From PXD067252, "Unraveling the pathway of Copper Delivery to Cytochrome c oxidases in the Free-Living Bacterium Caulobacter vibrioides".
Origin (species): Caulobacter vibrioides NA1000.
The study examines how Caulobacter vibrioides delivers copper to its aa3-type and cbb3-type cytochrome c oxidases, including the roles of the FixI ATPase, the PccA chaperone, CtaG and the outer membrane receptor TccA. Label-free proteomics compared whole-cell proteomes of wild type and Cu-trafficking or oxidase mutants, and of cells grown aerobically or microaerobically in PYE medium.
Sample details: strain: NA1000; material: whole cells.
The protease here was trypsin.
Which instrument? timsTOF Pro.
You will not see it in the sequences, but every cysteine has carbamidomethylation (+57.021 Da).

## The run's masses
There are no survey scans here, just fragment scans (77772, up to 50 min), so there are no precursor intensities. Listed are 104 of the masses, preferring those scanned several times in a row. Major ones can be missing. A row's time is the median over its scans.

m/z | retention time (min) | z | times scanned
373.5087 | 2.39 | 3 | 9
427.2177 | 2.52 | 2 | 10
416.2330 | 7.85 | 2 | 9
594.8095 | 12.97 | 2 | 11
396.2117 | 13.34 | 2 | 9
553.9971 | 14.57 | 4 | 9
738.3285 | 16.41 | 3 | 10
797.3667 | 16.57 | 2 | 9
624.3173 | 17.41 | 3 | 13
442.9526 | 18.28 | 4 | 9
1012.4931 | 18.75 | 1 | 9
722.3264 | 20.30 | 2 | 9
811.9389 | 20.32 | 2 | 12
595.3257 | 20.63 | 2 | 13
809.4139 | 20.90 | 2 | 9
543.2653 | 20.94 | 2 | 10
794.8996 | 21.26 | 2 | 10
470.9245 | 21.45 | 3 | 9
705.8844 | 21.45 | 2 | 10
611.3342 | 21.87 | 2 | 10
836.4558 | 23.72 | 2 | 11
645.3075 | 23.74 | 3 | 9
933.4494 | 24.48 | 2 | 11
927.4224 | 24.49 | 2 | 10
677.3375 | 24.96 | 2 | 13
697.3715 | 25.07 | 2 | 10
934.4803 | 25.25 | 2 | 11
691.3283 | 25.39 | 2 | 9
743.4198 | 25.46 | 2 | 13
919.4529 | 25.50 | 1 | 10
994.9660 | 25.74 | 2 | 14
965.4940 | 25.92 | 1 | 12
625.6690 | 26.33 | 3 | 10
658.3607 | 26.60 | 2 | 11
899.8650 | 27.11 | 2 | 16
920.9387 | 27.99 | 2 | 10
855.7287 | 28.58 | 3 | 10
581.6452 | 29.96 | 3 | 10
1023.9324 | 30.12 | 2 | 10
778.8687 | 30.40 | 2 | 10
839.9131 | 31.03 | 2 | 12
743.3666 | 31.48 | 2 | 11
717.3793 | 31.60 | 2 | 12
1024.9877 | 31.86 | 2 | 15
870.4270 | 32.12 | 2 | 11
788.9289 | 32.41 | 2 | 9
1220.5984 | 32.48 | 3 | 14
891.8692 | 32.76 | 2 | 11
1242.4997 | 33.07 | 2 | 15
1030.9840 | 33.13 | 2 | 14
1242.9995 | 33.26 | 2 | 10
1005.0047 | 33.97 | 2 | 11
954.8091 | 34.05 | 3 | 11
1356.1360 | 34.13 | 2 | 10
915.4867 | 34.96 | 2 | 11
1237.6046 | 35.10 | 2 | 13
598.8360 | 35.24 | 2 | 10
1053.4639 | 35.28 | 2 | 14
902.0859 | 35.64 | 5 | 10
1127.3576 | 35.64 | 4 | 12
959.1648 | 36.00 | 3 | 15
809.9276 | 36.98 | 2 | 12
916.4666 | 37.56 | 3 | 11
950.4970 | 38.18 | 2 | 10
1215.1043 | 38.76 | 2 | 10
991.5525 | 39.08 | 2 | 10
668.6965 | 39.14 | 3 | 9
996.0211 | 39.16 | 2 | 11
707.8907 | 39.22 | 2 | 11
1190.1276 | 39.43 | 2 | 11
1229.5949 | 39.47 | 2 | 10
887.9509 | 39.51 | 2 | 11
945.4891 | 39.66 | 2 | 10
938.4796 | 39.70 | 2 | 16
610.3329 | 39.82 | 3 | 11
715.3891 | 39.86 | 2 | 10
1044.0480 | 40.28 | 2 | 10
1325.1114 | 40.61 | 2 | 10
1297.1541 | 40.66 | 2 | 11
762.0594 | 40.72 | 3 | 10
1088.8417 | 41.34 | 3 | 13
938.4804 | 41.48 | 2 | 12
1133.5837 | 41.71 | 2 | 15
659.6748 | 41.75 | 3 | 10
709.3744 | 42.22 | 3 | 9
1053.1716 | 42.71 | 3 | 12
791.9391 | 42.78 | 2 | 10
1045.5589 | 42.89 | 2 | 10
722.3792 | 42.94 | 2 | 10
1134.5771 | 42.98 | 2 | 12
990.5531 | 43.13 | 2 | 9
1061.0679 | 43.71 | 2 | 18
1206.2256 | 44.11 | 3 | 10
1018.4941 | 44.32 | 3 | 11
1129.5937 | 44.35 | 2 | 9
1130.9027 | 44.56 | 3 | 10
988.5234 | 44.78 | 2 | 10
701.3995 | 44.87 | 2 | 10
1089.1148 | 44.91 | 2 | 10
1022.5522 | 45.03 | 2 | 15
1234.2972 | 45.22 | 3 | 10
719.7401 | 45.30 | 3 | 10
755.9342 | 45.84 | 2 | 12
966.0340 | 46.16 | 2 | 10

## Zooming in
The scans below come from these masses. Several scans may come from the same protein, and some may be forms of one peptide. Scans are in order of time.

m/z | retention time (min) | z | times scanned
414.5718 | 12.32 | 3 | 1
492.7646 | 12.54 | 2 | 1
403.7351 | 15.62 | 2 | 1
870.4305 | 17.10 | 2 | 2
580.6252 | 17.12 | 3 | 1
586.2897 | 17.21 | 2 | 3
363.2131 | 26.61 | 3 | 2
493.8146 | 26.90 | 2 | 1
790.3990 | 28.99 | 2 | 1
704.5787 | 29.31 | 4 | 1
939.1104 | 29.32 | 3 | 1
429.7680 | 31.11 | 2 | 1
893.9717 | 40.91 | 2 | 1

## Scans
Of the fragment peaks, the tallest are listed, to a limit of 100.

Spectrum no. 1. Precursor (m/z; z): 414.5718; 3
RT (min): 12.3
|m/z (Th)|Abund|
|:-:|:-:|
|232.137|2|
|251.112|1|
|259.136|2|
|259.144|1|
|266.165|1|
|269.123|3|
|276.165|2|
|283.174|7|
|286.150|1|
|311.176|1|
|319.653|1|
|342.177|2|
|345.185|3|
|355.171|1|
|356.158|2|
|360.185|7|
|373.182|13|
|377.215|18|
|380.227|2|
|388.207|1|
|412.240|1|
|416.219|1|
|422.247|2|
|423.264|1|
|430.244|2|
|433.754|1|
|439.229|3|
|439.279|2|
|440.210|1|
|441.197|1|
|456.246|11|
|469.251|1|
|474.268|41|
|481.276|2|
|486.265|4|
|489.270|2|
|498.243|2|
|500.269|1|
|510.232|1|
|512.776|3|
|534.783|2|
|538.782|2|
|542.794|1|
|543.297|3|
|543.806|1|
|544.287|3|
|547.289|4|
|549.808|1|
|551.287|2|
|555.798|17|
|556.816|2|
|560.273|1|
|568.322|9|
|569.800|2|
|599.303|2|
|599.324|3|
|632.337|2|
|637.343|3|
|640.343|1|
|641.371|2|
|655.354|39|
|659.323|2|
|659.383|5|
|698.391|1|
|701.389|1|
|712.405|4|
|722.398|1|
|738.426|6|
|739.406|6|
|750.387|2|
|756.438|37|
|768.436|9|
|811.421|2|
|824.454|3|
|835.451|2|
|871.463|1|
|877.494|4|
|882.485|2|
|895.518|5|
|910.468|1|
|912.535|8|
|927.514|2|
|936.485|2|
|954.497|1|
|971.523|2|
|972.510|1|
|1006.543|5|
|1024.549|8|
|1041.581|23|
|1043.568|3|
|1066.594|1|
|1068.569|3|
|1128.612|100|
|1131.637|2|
Rank 1: LSERPGKPTTR
P(correct): 0.99
Other possibilities: none in contention
Explained peaks: 276.165 y_2; 377.215 y_3; 474.268 y_4; 659.383 y_6; 756.438 y_7; 912.535 y_8; 1041.581 y_9; 1128.612 y_10; 486.265 b_4; 640.343 b_6; 768.436 b_7; 360.185 y_3-NH3; 641.371 y_6-H2O; 738.426 y_7-H2O; 739.406 y_7-NH3; 895.518 y_8-NH3; 1024.549 y_9-NH3; 512.776 y_9-NH3²⁺; 283.174 internal PGK; 286.150 internal ER; 355.171 internal SER-H2O; 373.182 internal SER; 380.227 internal PGKP; 439.279 internal RPGK; 481.276 internal PGKPT

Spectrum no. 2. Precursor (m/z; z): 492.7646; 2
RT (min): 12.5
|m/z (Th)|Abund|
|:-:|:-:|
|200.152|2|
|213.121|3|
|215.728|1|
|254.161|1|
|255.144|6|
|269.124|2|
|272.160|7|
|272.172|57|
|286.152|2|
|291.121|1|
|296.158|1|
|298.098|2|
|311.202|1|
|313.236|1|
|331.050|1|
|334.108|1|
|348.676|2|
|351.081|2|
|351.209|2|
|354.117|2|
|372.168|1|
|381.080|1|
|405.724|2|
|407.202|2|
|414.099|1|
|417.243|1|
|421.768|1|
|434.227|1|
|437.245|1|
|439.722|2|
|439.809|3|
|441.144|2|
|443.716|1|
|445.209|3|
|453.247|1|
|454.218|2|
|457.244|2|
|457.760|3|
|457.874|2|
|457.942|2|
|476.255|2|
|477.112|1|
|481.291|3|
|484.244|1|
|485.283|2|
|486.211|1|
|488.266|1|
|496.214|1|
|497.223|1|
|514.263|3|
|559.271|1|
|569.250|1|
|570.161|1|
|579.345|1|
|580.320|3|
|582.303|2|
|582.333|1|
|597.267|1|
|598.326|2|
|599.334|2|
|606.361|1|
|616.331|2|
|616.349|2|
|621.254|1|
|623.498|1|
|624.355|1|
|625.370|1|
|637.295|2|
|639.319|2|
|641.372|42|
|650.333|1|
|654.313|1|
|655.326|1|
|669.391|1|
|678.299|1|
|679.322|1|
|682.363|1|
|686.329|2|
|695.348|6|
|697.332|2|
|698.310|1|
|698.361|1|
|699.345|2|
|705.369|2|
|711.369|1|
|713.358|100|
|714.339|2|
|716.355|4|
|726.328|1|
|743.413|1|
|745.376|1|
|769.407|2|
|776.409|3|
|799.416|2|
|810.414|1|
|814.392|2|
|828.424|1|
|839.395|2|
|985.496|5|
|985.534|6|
Rank 1: no reliable match

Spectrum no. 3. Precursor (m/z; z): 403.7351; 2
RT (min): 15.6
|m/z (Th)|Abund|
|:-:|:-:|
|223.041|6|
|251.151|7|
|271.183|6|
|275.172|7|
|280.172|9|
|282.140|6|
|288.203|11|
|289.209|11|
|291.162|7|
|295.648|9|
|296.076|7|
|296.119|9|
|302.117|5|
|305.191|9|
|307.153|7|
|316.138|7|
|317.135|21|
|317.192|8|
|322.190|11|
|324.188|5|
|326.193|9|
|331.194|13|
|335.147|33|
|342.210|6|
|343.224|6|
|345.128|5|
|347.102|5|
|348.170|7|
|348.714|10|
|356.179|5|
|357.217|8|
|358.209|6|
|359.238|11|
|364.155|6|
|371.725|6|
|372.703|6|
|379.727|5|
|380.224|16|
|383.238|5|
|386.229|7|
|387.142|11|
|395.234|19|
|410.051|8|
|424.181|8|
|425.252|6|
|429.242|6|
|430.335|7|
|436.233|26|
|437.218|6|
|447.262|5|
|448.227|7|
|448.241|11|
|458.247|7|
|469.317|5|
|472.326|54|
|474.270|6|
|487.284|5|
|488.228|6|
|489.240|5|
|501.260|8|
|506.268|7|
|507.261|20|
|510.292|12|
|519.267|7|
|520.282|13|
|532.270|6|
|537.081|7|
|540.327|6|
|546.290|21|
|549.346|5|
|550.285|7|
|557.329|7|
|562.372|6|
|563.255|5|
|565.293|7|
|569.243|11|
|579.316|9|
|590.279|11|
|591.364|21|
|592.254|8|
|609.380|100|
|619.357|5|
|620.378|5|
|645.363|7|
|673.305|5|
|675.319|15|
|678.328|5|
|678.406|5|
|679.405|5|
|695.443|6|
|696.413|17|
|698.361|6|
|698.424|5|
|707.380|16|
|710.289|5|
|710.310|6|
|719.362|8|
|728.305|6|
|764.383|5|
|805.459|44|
Rank 1: unknown

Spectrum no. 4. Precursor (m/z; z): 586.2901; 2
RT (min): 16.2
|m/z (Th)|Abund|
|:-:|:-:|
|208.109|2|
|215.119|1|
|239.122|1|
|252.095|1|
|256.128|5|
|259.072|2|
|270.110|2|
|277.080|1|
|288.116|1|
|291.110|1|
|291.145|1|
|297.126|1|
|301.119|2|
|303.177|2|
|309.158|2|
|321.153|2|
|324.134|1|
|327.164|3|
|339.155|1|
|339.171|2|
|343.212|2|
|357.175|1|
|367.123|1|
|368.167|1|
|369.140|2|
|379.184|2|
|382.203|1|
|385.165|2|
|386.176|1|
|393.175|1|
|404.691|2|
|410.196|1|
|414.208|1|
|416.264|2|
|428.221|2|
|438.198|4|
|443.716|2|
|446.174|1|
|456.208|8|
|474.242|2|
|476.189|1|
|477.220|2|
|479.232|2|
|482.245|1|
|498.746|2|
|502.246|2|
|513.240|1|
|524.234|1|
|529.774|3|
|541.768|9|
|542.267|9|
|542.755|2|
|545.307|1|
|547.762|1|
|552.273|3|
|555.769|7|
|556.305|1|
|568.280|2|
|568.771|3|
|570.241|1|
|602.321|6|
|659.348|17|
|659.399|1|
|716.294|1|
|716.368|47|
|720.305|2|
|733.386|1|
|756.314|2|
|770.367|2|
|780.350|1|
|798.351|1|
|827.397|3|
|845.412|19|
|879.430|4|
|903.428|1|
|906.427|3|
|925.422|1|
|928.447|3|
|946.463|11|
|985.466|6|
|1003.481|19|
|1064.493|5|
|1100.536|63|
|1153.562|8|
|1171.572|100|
Rank 1: APGTEGGGELQR
P(correct): 0.99
Other possibilities: none in contention
Explained peaks: 303.177 y_2; 416.264 y_3; 545.307 y_4; 602.321 y_5; 659.348 y_6; 716.368 y_7; 845.412 y_8; 946.463 y_9; 1003.481 y_10; 502.246 y_10²⁺; 1100.536 y_11; 327.164 b_4; 456.208 b_5; 513.240 b_6; 570.241 b_7; 756.314 b_9; 827.397 y_8-H2O; 414.208 y_8-H2O²⁺; 928.447 y_9-H2O; 985.466 y_10-H2O; 541.768 y_11-H2O²⁺; 542.267 y_11-NH3²⁺; 208.109 b_3-H2O; 309.158 b_4-H2O; 438.198 b_5-H2O; 1171.572 precursor; 256.128 internal PGT; 357.175 internal GGEL

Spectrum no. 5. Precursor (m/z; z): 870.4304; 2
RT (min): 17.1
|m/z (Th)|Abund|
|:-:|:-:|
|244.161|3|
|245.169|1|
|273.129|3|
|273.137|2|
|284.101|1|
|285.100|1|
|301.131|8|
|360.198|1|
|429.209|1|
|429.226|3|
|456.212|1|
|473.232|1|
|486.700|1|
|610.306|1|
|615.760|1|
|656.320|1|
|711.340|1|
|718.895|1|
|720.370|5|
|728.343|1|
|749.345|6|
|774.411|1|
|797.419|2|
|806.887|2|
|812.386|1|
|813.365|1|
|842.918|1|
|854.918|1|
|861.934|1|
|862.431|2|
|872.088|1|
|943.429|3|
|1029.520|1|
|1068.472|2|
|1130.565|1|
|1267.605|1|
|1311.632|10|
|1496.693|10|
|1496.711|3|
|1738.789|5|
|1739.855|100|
Rank 1: YHKPTGLMTTHNDPK
P(correct): 0.99
Other possibilities: none in contention
Explained peaks: 244.161 y_2; 473.232 y_4; 610.306 y_5; 711.340 y_6; 812.386 y_7; 943.429 y_8; 1311.632 y_12; 656.320 y_12²⁺; 720.370 y_13²⁺; 301.131 b_2; 429.226 b_3; 797.419 b_7; 1029.520 b_9; 1130.565 b_10; 1267.605 b_11; 1496.693 b_13; 456.212 y_4-NH3; 273.137 a_2; 1739.855 precursor

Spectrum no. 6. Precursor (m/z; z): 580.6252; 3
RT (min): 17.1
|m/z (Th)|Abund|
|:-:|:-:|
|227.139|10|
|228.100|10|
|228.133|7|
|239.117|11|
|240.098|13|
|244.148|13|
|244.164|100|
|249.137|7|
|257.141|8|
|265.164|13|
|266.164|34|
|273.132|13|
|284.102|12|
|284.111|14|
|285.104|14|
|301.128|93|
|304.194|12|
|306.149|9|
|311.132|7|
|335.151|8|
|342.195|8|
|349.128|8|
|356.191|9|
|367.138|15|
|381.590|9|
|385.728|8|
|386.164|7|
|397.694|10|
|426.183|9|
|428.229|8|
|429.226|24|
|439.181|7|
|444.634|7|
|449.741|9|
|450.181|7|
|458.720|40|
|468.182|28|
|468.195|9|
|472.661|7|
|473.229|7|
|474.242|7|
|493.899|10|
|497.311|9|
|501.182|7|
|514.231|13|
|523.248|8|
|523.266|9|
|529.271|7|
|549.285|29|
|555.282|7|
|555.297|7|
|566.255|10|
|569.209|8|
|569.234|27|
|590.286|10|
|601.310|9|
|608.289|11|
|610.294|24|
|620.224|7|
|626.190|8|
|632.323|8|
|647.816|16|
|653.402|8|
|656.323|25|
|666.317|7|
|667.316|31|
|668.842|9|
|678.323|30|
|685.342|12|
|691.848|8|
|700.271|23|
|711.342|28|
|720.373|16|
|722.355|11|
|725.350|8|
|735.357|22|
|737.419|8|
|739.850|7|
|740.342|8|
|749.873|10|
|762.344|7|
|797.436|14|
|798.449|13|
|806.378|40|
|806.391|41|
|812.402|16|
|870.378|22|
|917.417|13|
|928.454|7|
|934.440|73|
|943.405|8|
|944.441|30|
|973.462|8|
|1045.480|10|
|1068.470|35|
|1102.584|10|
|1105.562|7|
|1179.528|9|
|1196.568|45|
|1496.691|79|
Same neutral mass as scan 5, at another charge and at about the same time. Shared peaks include that scan's b_13, y_2, y_4, y_5, y_6, y_7, y_12²⁺ and y_13²⁺.
Rank 1: YHKPTGLMTTHNDPK
P(correct): 0.99
Other possibilities: none in contention
Explained peaks: 244.164 y_2; 473.229 y_4; 610.294 y_5; 711.342 y_6; 812.402 y_7; 656.323 y_12²⁺; 720.373 y_13²⁺; 301.128 b_2; 429.226 b_3; 797.436 b_7; 928.454 b_8; 1496.691 b_13; 227.139 y_2-NH3; 397.694 y_7-H2O²⁺; 1196.568 y_11-H2O; 647.816 y_12-NH3²⁺; 667.316 b_6-NH3; 739.850 b_13-H2O²⁺; 740.342 b_13-NH3²⁺; 273.132 a_2; 367.138 internal HND; 468.182 internal THND
Looks chimeric with: VQQAGETLCR (2+, m/z 581.29): 228.133 b_2; 335.151 y_2; 356.191 b_3; 549.285 y_4; 678.323 y_5; 806.378 y_7; 934.440 y_8

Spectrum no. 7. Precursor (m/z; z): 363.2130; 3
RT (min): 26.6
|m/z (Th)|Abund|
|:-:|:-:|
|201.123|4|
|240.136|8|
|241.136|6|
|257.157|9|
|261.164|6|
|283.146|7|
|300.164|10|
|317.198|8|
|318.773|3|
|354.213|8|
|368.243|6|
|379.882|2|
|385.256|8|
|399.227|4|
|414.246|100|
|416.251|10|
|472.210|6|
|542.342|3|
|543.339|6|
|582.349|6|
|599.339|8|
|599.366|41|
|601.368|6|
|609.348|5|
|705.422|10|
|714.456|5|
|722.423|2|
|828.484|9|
Rank 1: FIDIGKPAAR
P(correct): 0.99
Other possibilities: none in contention
Explained peaks: 317.198 y_3; 414.246 y_4; 542.342 y_5; 599.366 y_6; 261.164 b_2; 300.164 y_3-NH3; 582.349 y_6-NH3; 240.136 internal PAA; 354.213 internal GKPA; 399.227 internal IDIG

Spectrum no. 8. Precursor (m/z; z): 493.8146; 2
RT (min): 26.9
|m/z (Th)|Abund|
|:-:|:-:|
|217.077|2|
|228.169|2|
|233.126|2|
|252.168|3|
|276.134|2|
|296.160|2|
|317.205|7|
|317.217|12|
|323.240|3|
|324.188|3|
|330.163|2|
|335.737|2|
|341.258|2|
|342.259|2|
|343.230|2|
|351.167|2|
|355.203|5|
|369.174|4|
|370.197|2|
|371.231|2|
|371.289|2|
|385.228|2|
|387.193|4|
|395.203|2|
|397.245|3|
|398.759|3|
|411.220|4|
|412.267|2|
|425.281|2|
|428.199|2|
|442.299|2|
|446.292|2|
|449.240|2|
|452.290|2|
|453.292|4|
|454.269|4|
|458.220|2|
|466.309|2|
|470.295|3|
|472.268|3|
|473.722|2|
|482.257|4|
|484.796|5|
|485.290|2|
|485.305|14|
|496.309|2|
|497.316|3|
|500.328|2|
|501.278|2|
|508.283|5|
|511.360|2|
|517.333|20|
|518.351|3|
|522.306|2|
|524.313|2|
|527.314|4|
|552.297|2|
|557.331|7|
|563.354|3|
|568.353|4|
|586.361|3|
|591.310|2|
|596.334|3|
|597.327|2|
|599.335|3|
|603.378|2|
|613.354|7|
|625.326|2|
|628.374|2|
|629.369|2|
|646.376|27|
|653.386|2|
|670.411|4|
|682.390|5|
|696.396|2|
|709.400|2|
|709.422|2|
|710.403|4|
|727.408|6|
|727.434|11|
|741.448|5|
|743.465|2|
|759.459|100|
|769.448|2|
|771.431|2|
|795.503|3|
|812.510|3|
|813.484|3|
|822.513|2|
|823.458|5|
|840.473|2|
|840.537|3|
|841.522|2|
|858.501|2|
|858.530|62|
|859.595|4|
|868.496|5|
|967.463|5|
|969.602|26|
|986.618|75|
Rank 1: KVLESIGLK
P(correct): 0.99
Other possibilities: none in contention
Explained peaks: 317.217 y_3; 517.333 y_5; 646.376 y_6; 759.459 y_7; 858.530 y_8; 228.169 b_2; 341.258 b_3; 470.295 b_4; 557.331 b_5; 670.411 b_6; 727.434 b_7; 741.448 y_7-H2O; 371.231 y_7-H2O²⁺; 323.240 b_3-H2O; 452.290 b_4-H2O; 653.386 b_6-NH3; 709.422 b_7-H2O; 710.403 b_7-NH3; 822.513 b_8-H2O; 442.299 a_4; 485.305 precursor-NH3²⁺; 986.618 precursor; 330.163 internal LES

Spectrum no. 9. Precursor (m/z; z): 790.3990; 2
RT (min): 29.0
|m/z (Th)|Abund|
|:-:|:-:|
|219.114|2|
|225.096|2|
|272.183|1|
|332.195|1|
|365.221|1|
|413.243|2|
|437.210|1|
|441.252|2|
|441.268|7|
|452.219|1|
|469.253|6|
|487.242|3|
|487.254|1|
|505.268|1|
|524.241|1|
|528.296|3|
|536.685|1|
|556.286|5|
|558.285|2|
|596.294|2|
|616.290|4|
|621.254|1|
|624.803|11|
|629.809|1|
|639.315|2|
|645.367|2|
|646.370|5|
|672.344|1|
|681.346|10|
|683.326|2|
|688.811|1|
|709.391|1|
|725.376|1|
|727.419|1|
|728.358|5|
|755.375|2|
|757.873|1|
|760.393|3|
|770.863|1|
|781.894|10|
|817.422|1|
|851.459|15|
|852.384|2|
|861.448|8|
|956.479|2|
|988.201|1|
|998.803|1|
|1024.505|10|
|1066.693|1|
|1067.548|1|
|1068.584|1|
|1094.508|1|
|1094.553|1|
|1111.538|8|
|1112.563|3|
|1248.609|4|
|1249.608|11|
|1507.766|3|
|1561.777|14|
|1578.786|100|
Rank 1: AFLHSYTDNATAIR
P(correct): 0.99
Other possibilities: none in contention
Explained peaks: 645.367 y_6; 760.393 y_7; 861.448 y_8; 1024.505 y_9; 1111.538 y_10; 1248.609 y_11; 624.803 y_11²⁺; 681.346 y_12²⁺; 219.114 b_2; 332.195 b_3; 469.253 b_4; 556.286 b_5; 1094.508 y_10-NH3; 616.290 y_11-NH3²⁺; 672.344 y_12-H2O²⁺; 528.296 a_5; 781.894 precursor-NH3²⁺
Looks chimeric with: VIVEAGSAPPVAPEGGK (2+, m/z 789.43): 441.268 b_4; 487.254 y_5; 558.285 y_6; 851.459 y_9

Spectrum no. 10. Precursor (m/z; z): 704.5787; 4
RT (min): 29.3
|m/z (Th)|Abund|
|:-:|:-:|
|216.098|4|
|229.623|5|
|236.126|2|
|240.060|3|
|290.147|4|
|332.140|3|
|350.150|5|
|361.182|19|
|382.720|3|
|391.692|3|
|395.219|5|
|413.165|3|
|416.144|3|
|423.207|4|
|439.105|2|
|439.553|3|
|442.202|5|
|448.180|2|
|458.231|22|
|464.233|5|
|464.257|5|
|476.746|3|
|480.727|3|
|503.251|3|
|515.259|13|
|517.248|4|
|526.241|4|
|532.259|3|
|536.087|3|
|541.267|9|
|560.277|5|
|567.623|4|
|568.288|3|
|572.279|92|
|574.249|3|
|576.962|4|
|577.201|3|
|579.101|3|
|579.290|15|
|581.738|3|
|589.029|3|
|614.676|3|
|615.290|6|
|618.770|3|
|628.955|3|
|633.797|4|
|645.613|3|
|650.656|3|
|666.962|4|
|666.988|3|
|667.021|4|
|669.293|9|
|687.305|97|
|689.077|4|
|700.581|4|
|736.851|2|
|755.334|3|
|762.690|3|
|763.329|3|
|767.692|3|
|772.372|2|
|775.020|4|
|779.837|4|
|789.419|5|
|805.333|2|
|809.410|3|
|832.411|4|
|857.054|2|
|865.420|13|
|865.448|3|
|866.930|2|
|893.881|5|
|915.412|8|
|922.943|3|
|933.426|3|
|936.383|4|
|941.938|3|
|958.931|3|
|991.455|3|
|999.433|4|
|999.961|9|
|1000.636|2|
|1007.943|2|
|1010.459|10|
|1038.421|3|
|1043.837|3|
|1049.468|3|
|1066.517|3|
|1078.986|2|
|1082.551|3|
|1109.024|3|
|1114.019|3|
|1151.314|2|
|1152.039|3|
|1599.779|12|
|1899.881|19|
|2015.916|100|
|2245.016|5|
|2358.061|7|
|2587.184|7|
Rank 1: TKPHDPLYEPHLDGQDGDLDGGPGER
P(correct): 0.99
Other possibilities: none in contention
Explained peaks: 361.182 y_3; 458.231 y_4; 229.623 y_4²⁺; 515.259 y_5; 572.279 y_6; 687.305 y_7; 915.412 y_9; 464.257 b_4; 579.290 b_5; 290.147 b_5²⁺; 789.419 b_7; 395.219 b_7²⁺; 476.746 b_8²⁺; 541.267 b_9²⁺; 772.372 b_13²⁺; 615.290 b_16³⁺; 2015.916 b_18; 767.692 b_21³⁺; 2358.061 b_22; 669.293 y_7-H2O; 391.692 y_8-H2O²⁺; 532.259 b_9-H2O²⁺; 941.938 b_17-H2O²⁺; 999.961 b_18-NH3²⁺; 1114.019 b_20-NH3²⁺; 503.251 internal PLYE

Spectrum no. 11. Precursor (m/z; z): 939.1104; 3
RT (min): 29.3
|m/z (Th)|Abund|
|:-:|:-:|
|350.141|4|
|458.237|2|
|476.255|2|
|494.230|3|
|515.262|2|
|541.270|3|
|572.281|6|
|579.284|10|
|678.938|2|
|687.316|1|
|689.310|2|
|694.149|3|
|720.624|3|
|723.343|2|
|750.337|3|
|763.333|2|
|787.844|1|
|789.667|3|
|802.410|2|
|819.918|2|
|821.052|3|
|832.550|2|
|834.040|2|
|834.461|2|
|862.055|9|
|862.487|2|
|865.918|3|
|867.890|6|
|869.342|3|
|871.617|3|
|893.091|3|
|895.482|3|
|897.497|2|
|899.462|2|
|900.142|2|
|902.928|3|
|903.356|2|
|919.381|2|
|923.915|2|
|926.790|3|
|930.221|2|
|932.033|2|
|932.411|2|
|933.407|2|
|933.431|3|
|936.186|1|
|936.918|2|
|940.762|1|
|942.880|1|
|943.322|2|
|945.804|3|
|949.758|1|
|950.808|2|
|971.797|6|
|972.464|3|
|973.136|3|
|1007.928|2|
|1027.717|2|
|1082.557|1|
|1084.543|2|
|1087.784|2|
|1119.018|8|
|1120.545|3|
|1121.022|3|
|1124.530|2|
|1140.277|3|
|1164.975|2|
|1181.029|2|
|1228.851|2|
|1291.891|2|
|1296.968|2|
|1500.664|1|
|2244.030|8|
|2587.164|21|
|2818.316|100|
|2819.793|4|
Same neutral mass as scan 10, in a different charge state and at about the same time. Shared peaks include scan 10's b_5, b_9²⁺, y_4, y_5, y_6 and y_7.
Rank 1: TKPHDPLYEPHLDGQDGDLDGGPGER
P(correct): 0.90
Other possibilities: none in contention
Explained peaks: 458.237 y_4; 515.262 y_5; 572.281 y_6; 687.316 y_7; 1500.664 y_15; 867.890 y_17²⁺; 932.411 y_18²⁺; 1119.018 y_21²⁺; 579.284 b_5; 541.270 b_9²⁺; 2244.030 b_20; 933.431 precursor-NH3³⁺

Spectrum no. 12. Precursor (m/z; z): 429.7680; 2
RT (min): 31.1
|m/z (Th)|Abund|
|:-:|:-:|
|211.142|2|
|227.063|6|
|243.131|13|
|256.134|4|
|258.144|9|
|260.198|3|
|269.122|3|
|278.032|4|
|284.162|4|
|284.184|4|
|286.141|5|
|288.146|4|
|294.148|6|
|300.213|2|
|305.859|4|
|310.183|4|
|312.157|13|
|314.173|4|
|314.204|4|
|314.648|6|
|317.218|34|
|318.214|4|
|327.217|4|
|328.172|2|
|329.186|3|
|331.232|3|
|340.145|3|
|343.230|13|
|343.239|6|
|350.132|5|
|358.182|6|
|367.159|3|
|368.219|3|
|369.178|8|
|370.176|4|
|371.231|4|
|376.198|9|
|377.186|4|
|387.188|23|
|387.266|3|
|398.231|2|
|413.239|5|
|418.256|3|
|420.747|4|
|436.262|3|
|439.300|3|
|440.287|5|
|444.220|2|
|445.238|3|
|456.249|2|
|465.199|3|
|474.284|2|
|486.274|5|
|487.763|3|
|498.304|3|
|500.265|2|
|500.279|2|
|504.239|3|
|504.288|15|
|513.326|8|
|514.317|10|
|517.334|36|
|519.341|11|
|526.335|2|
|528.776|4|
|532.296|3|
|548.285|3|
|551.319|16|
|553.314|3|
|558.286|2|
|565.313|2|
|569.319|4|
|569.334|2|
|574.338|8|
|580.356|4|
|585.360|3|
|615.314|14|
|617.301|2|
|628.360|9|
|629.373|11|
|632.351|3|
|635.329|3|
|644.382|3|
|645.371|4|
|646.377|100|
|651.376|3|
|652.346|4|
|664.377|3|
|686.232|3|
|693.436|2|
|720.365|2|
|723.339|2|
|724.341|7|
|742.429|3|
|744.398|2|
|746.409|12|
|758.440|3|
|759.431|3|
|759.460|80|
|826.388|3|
Against scan 8, this peptide measures about 128.09 Da lighter. The peaks in common include scan 8's y_3, y_5, y_6 and y_7.
Rank 1: VLESIGLK
P(correct): 0.95
Other possibilities: none in contention
Explained peaks: 260.198 y_2; 317.218 y_3; 517.334 y_5; 646.377 y_6; 759.460 y_7; 742.429 y_7-NH3; 371.231 y_7-H2O²⁺; 314.204 a_3; 258.144 internal SIG; 387.188 internal ESIG

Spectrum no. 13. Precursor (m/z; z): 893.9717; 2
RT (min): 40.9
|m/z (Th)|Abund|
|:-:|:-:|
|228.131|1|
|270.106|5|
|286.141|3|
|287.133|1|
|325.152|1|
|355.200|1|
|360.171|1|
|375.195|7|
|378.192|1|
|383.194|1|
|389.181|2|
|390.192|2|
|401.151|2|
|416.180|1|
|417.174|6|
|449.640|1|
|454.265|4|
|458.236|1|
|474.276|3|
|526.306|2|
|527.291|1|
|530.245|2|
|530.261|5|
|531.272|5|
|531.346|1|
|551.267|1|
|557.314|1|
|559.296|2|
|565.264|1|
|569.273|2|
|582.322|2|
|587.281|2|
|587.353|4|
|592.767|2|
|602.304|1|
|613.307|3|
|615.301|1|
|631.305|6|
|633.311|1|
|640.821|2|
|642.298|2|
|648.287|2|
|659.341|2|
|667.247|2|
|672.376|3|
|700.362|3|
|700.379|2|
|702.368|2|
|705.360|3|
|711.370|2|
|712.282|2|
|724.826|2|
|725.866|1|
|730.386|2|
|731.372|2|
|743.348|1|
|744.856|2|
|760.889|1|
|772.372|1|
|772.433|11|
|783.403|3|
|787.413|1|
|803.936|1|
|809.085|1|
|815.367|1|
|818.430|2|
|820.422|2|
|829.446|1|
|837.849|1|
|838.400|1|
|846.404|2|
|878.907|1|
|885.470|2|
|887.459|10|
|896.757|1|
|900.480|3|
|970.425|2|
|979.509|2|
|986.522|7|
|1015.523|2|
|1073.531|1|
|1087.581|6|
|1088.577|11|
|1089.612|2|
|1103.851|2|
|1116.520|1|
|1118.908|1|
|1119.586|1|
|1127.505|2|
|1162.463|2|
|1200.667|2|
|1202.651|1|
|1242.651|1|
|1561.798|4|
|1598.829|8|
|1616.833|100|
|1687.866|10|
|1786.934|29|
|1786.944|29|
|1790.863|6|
Rank 1: VAPGDFLTVDGQLVAER
P(correct): 0.99
Other possibilities: none in contention
Explained peaks: 375.195 y_3; 474.276 y_4; 587.353 y_5; 772.433 y_7; 887.459 y_8; 986.522 y_9; 1087.581 y_10; 1200.667 y_11; 1616.833 y_15; 1687.866 y_16; 587.281 b_6; 700.362 b_7; 900.480 b_9; 1015.523 b_10; 287.133 y_2-NH3; 1598.829 y_15-H2O; 569.273 b_6-H2O; 783.403 b_8-H2O; 672.376 a_7; 885.470 precursor-NH3²⁺; 1786.934 precursor; 530.261 internal PGDFL; 631.305 internal PGDFLT

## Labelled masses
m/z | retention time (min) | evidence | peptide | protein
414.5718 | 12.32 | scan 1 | LSERPGKPTTR | Pseudouridine synthase (A0A0H3C6A3)
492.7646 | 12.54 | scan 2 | not assigned | -
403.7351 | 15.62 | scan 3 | not assigned | -
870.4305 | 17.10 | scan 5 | YHKPTGLMTTHNDPK | Pseudouridine synthase (A0A0H3C6A3)
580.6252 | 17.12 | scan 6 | YHKPTGLMTTHNDPK | Pseudouridine synthase (A0A0H3C6A3)
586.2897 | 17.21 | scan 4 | APGTEGGGELQR | Pseudouridine synthase (A0A0H3C6A3)
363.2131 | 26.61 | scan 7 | FIDIGKPAAR | Pseudouridine synthase (A0A0H3C6A3)
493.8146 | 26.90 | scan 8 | KVLESIGLK | Pseudouridine synthase (A0A0H3C6A3)
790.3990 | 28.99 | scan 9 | AFLHSYTDNATAIR | Acetyltransferase (A0A0H3CCY3)
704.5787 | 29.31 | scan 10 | TKPHDPLYEPHLDGQDGDLDGGPGER | Pseudouridine synthase (A0A0H3C6A3)
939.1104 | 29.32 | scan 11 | TKPHDPLYEPHLDGQDGDLDGGPGER | Pseudouridine synthase (A0A0H3C6A3)
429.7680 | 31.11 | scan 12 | VLESIGLK | Pseudouridine synthase (A0A0H3C6A3)
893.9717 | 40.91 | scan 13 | VAPGDFLTVDGQLVAER | Pseudouridine synthase (A0A0H3C6A3)

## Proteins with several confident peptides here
- Scans 1, 4, 5, 6, 7, 8, 10, 11, 12 and 13: 8 peptides of Pseudouridine synthase (CCNA_00230, A0A0H3C6A3). These scans cover residues 2-27, 66-82, 90-104, 220-228, 288-299, 364-373 and 393-403 of its 412 residues.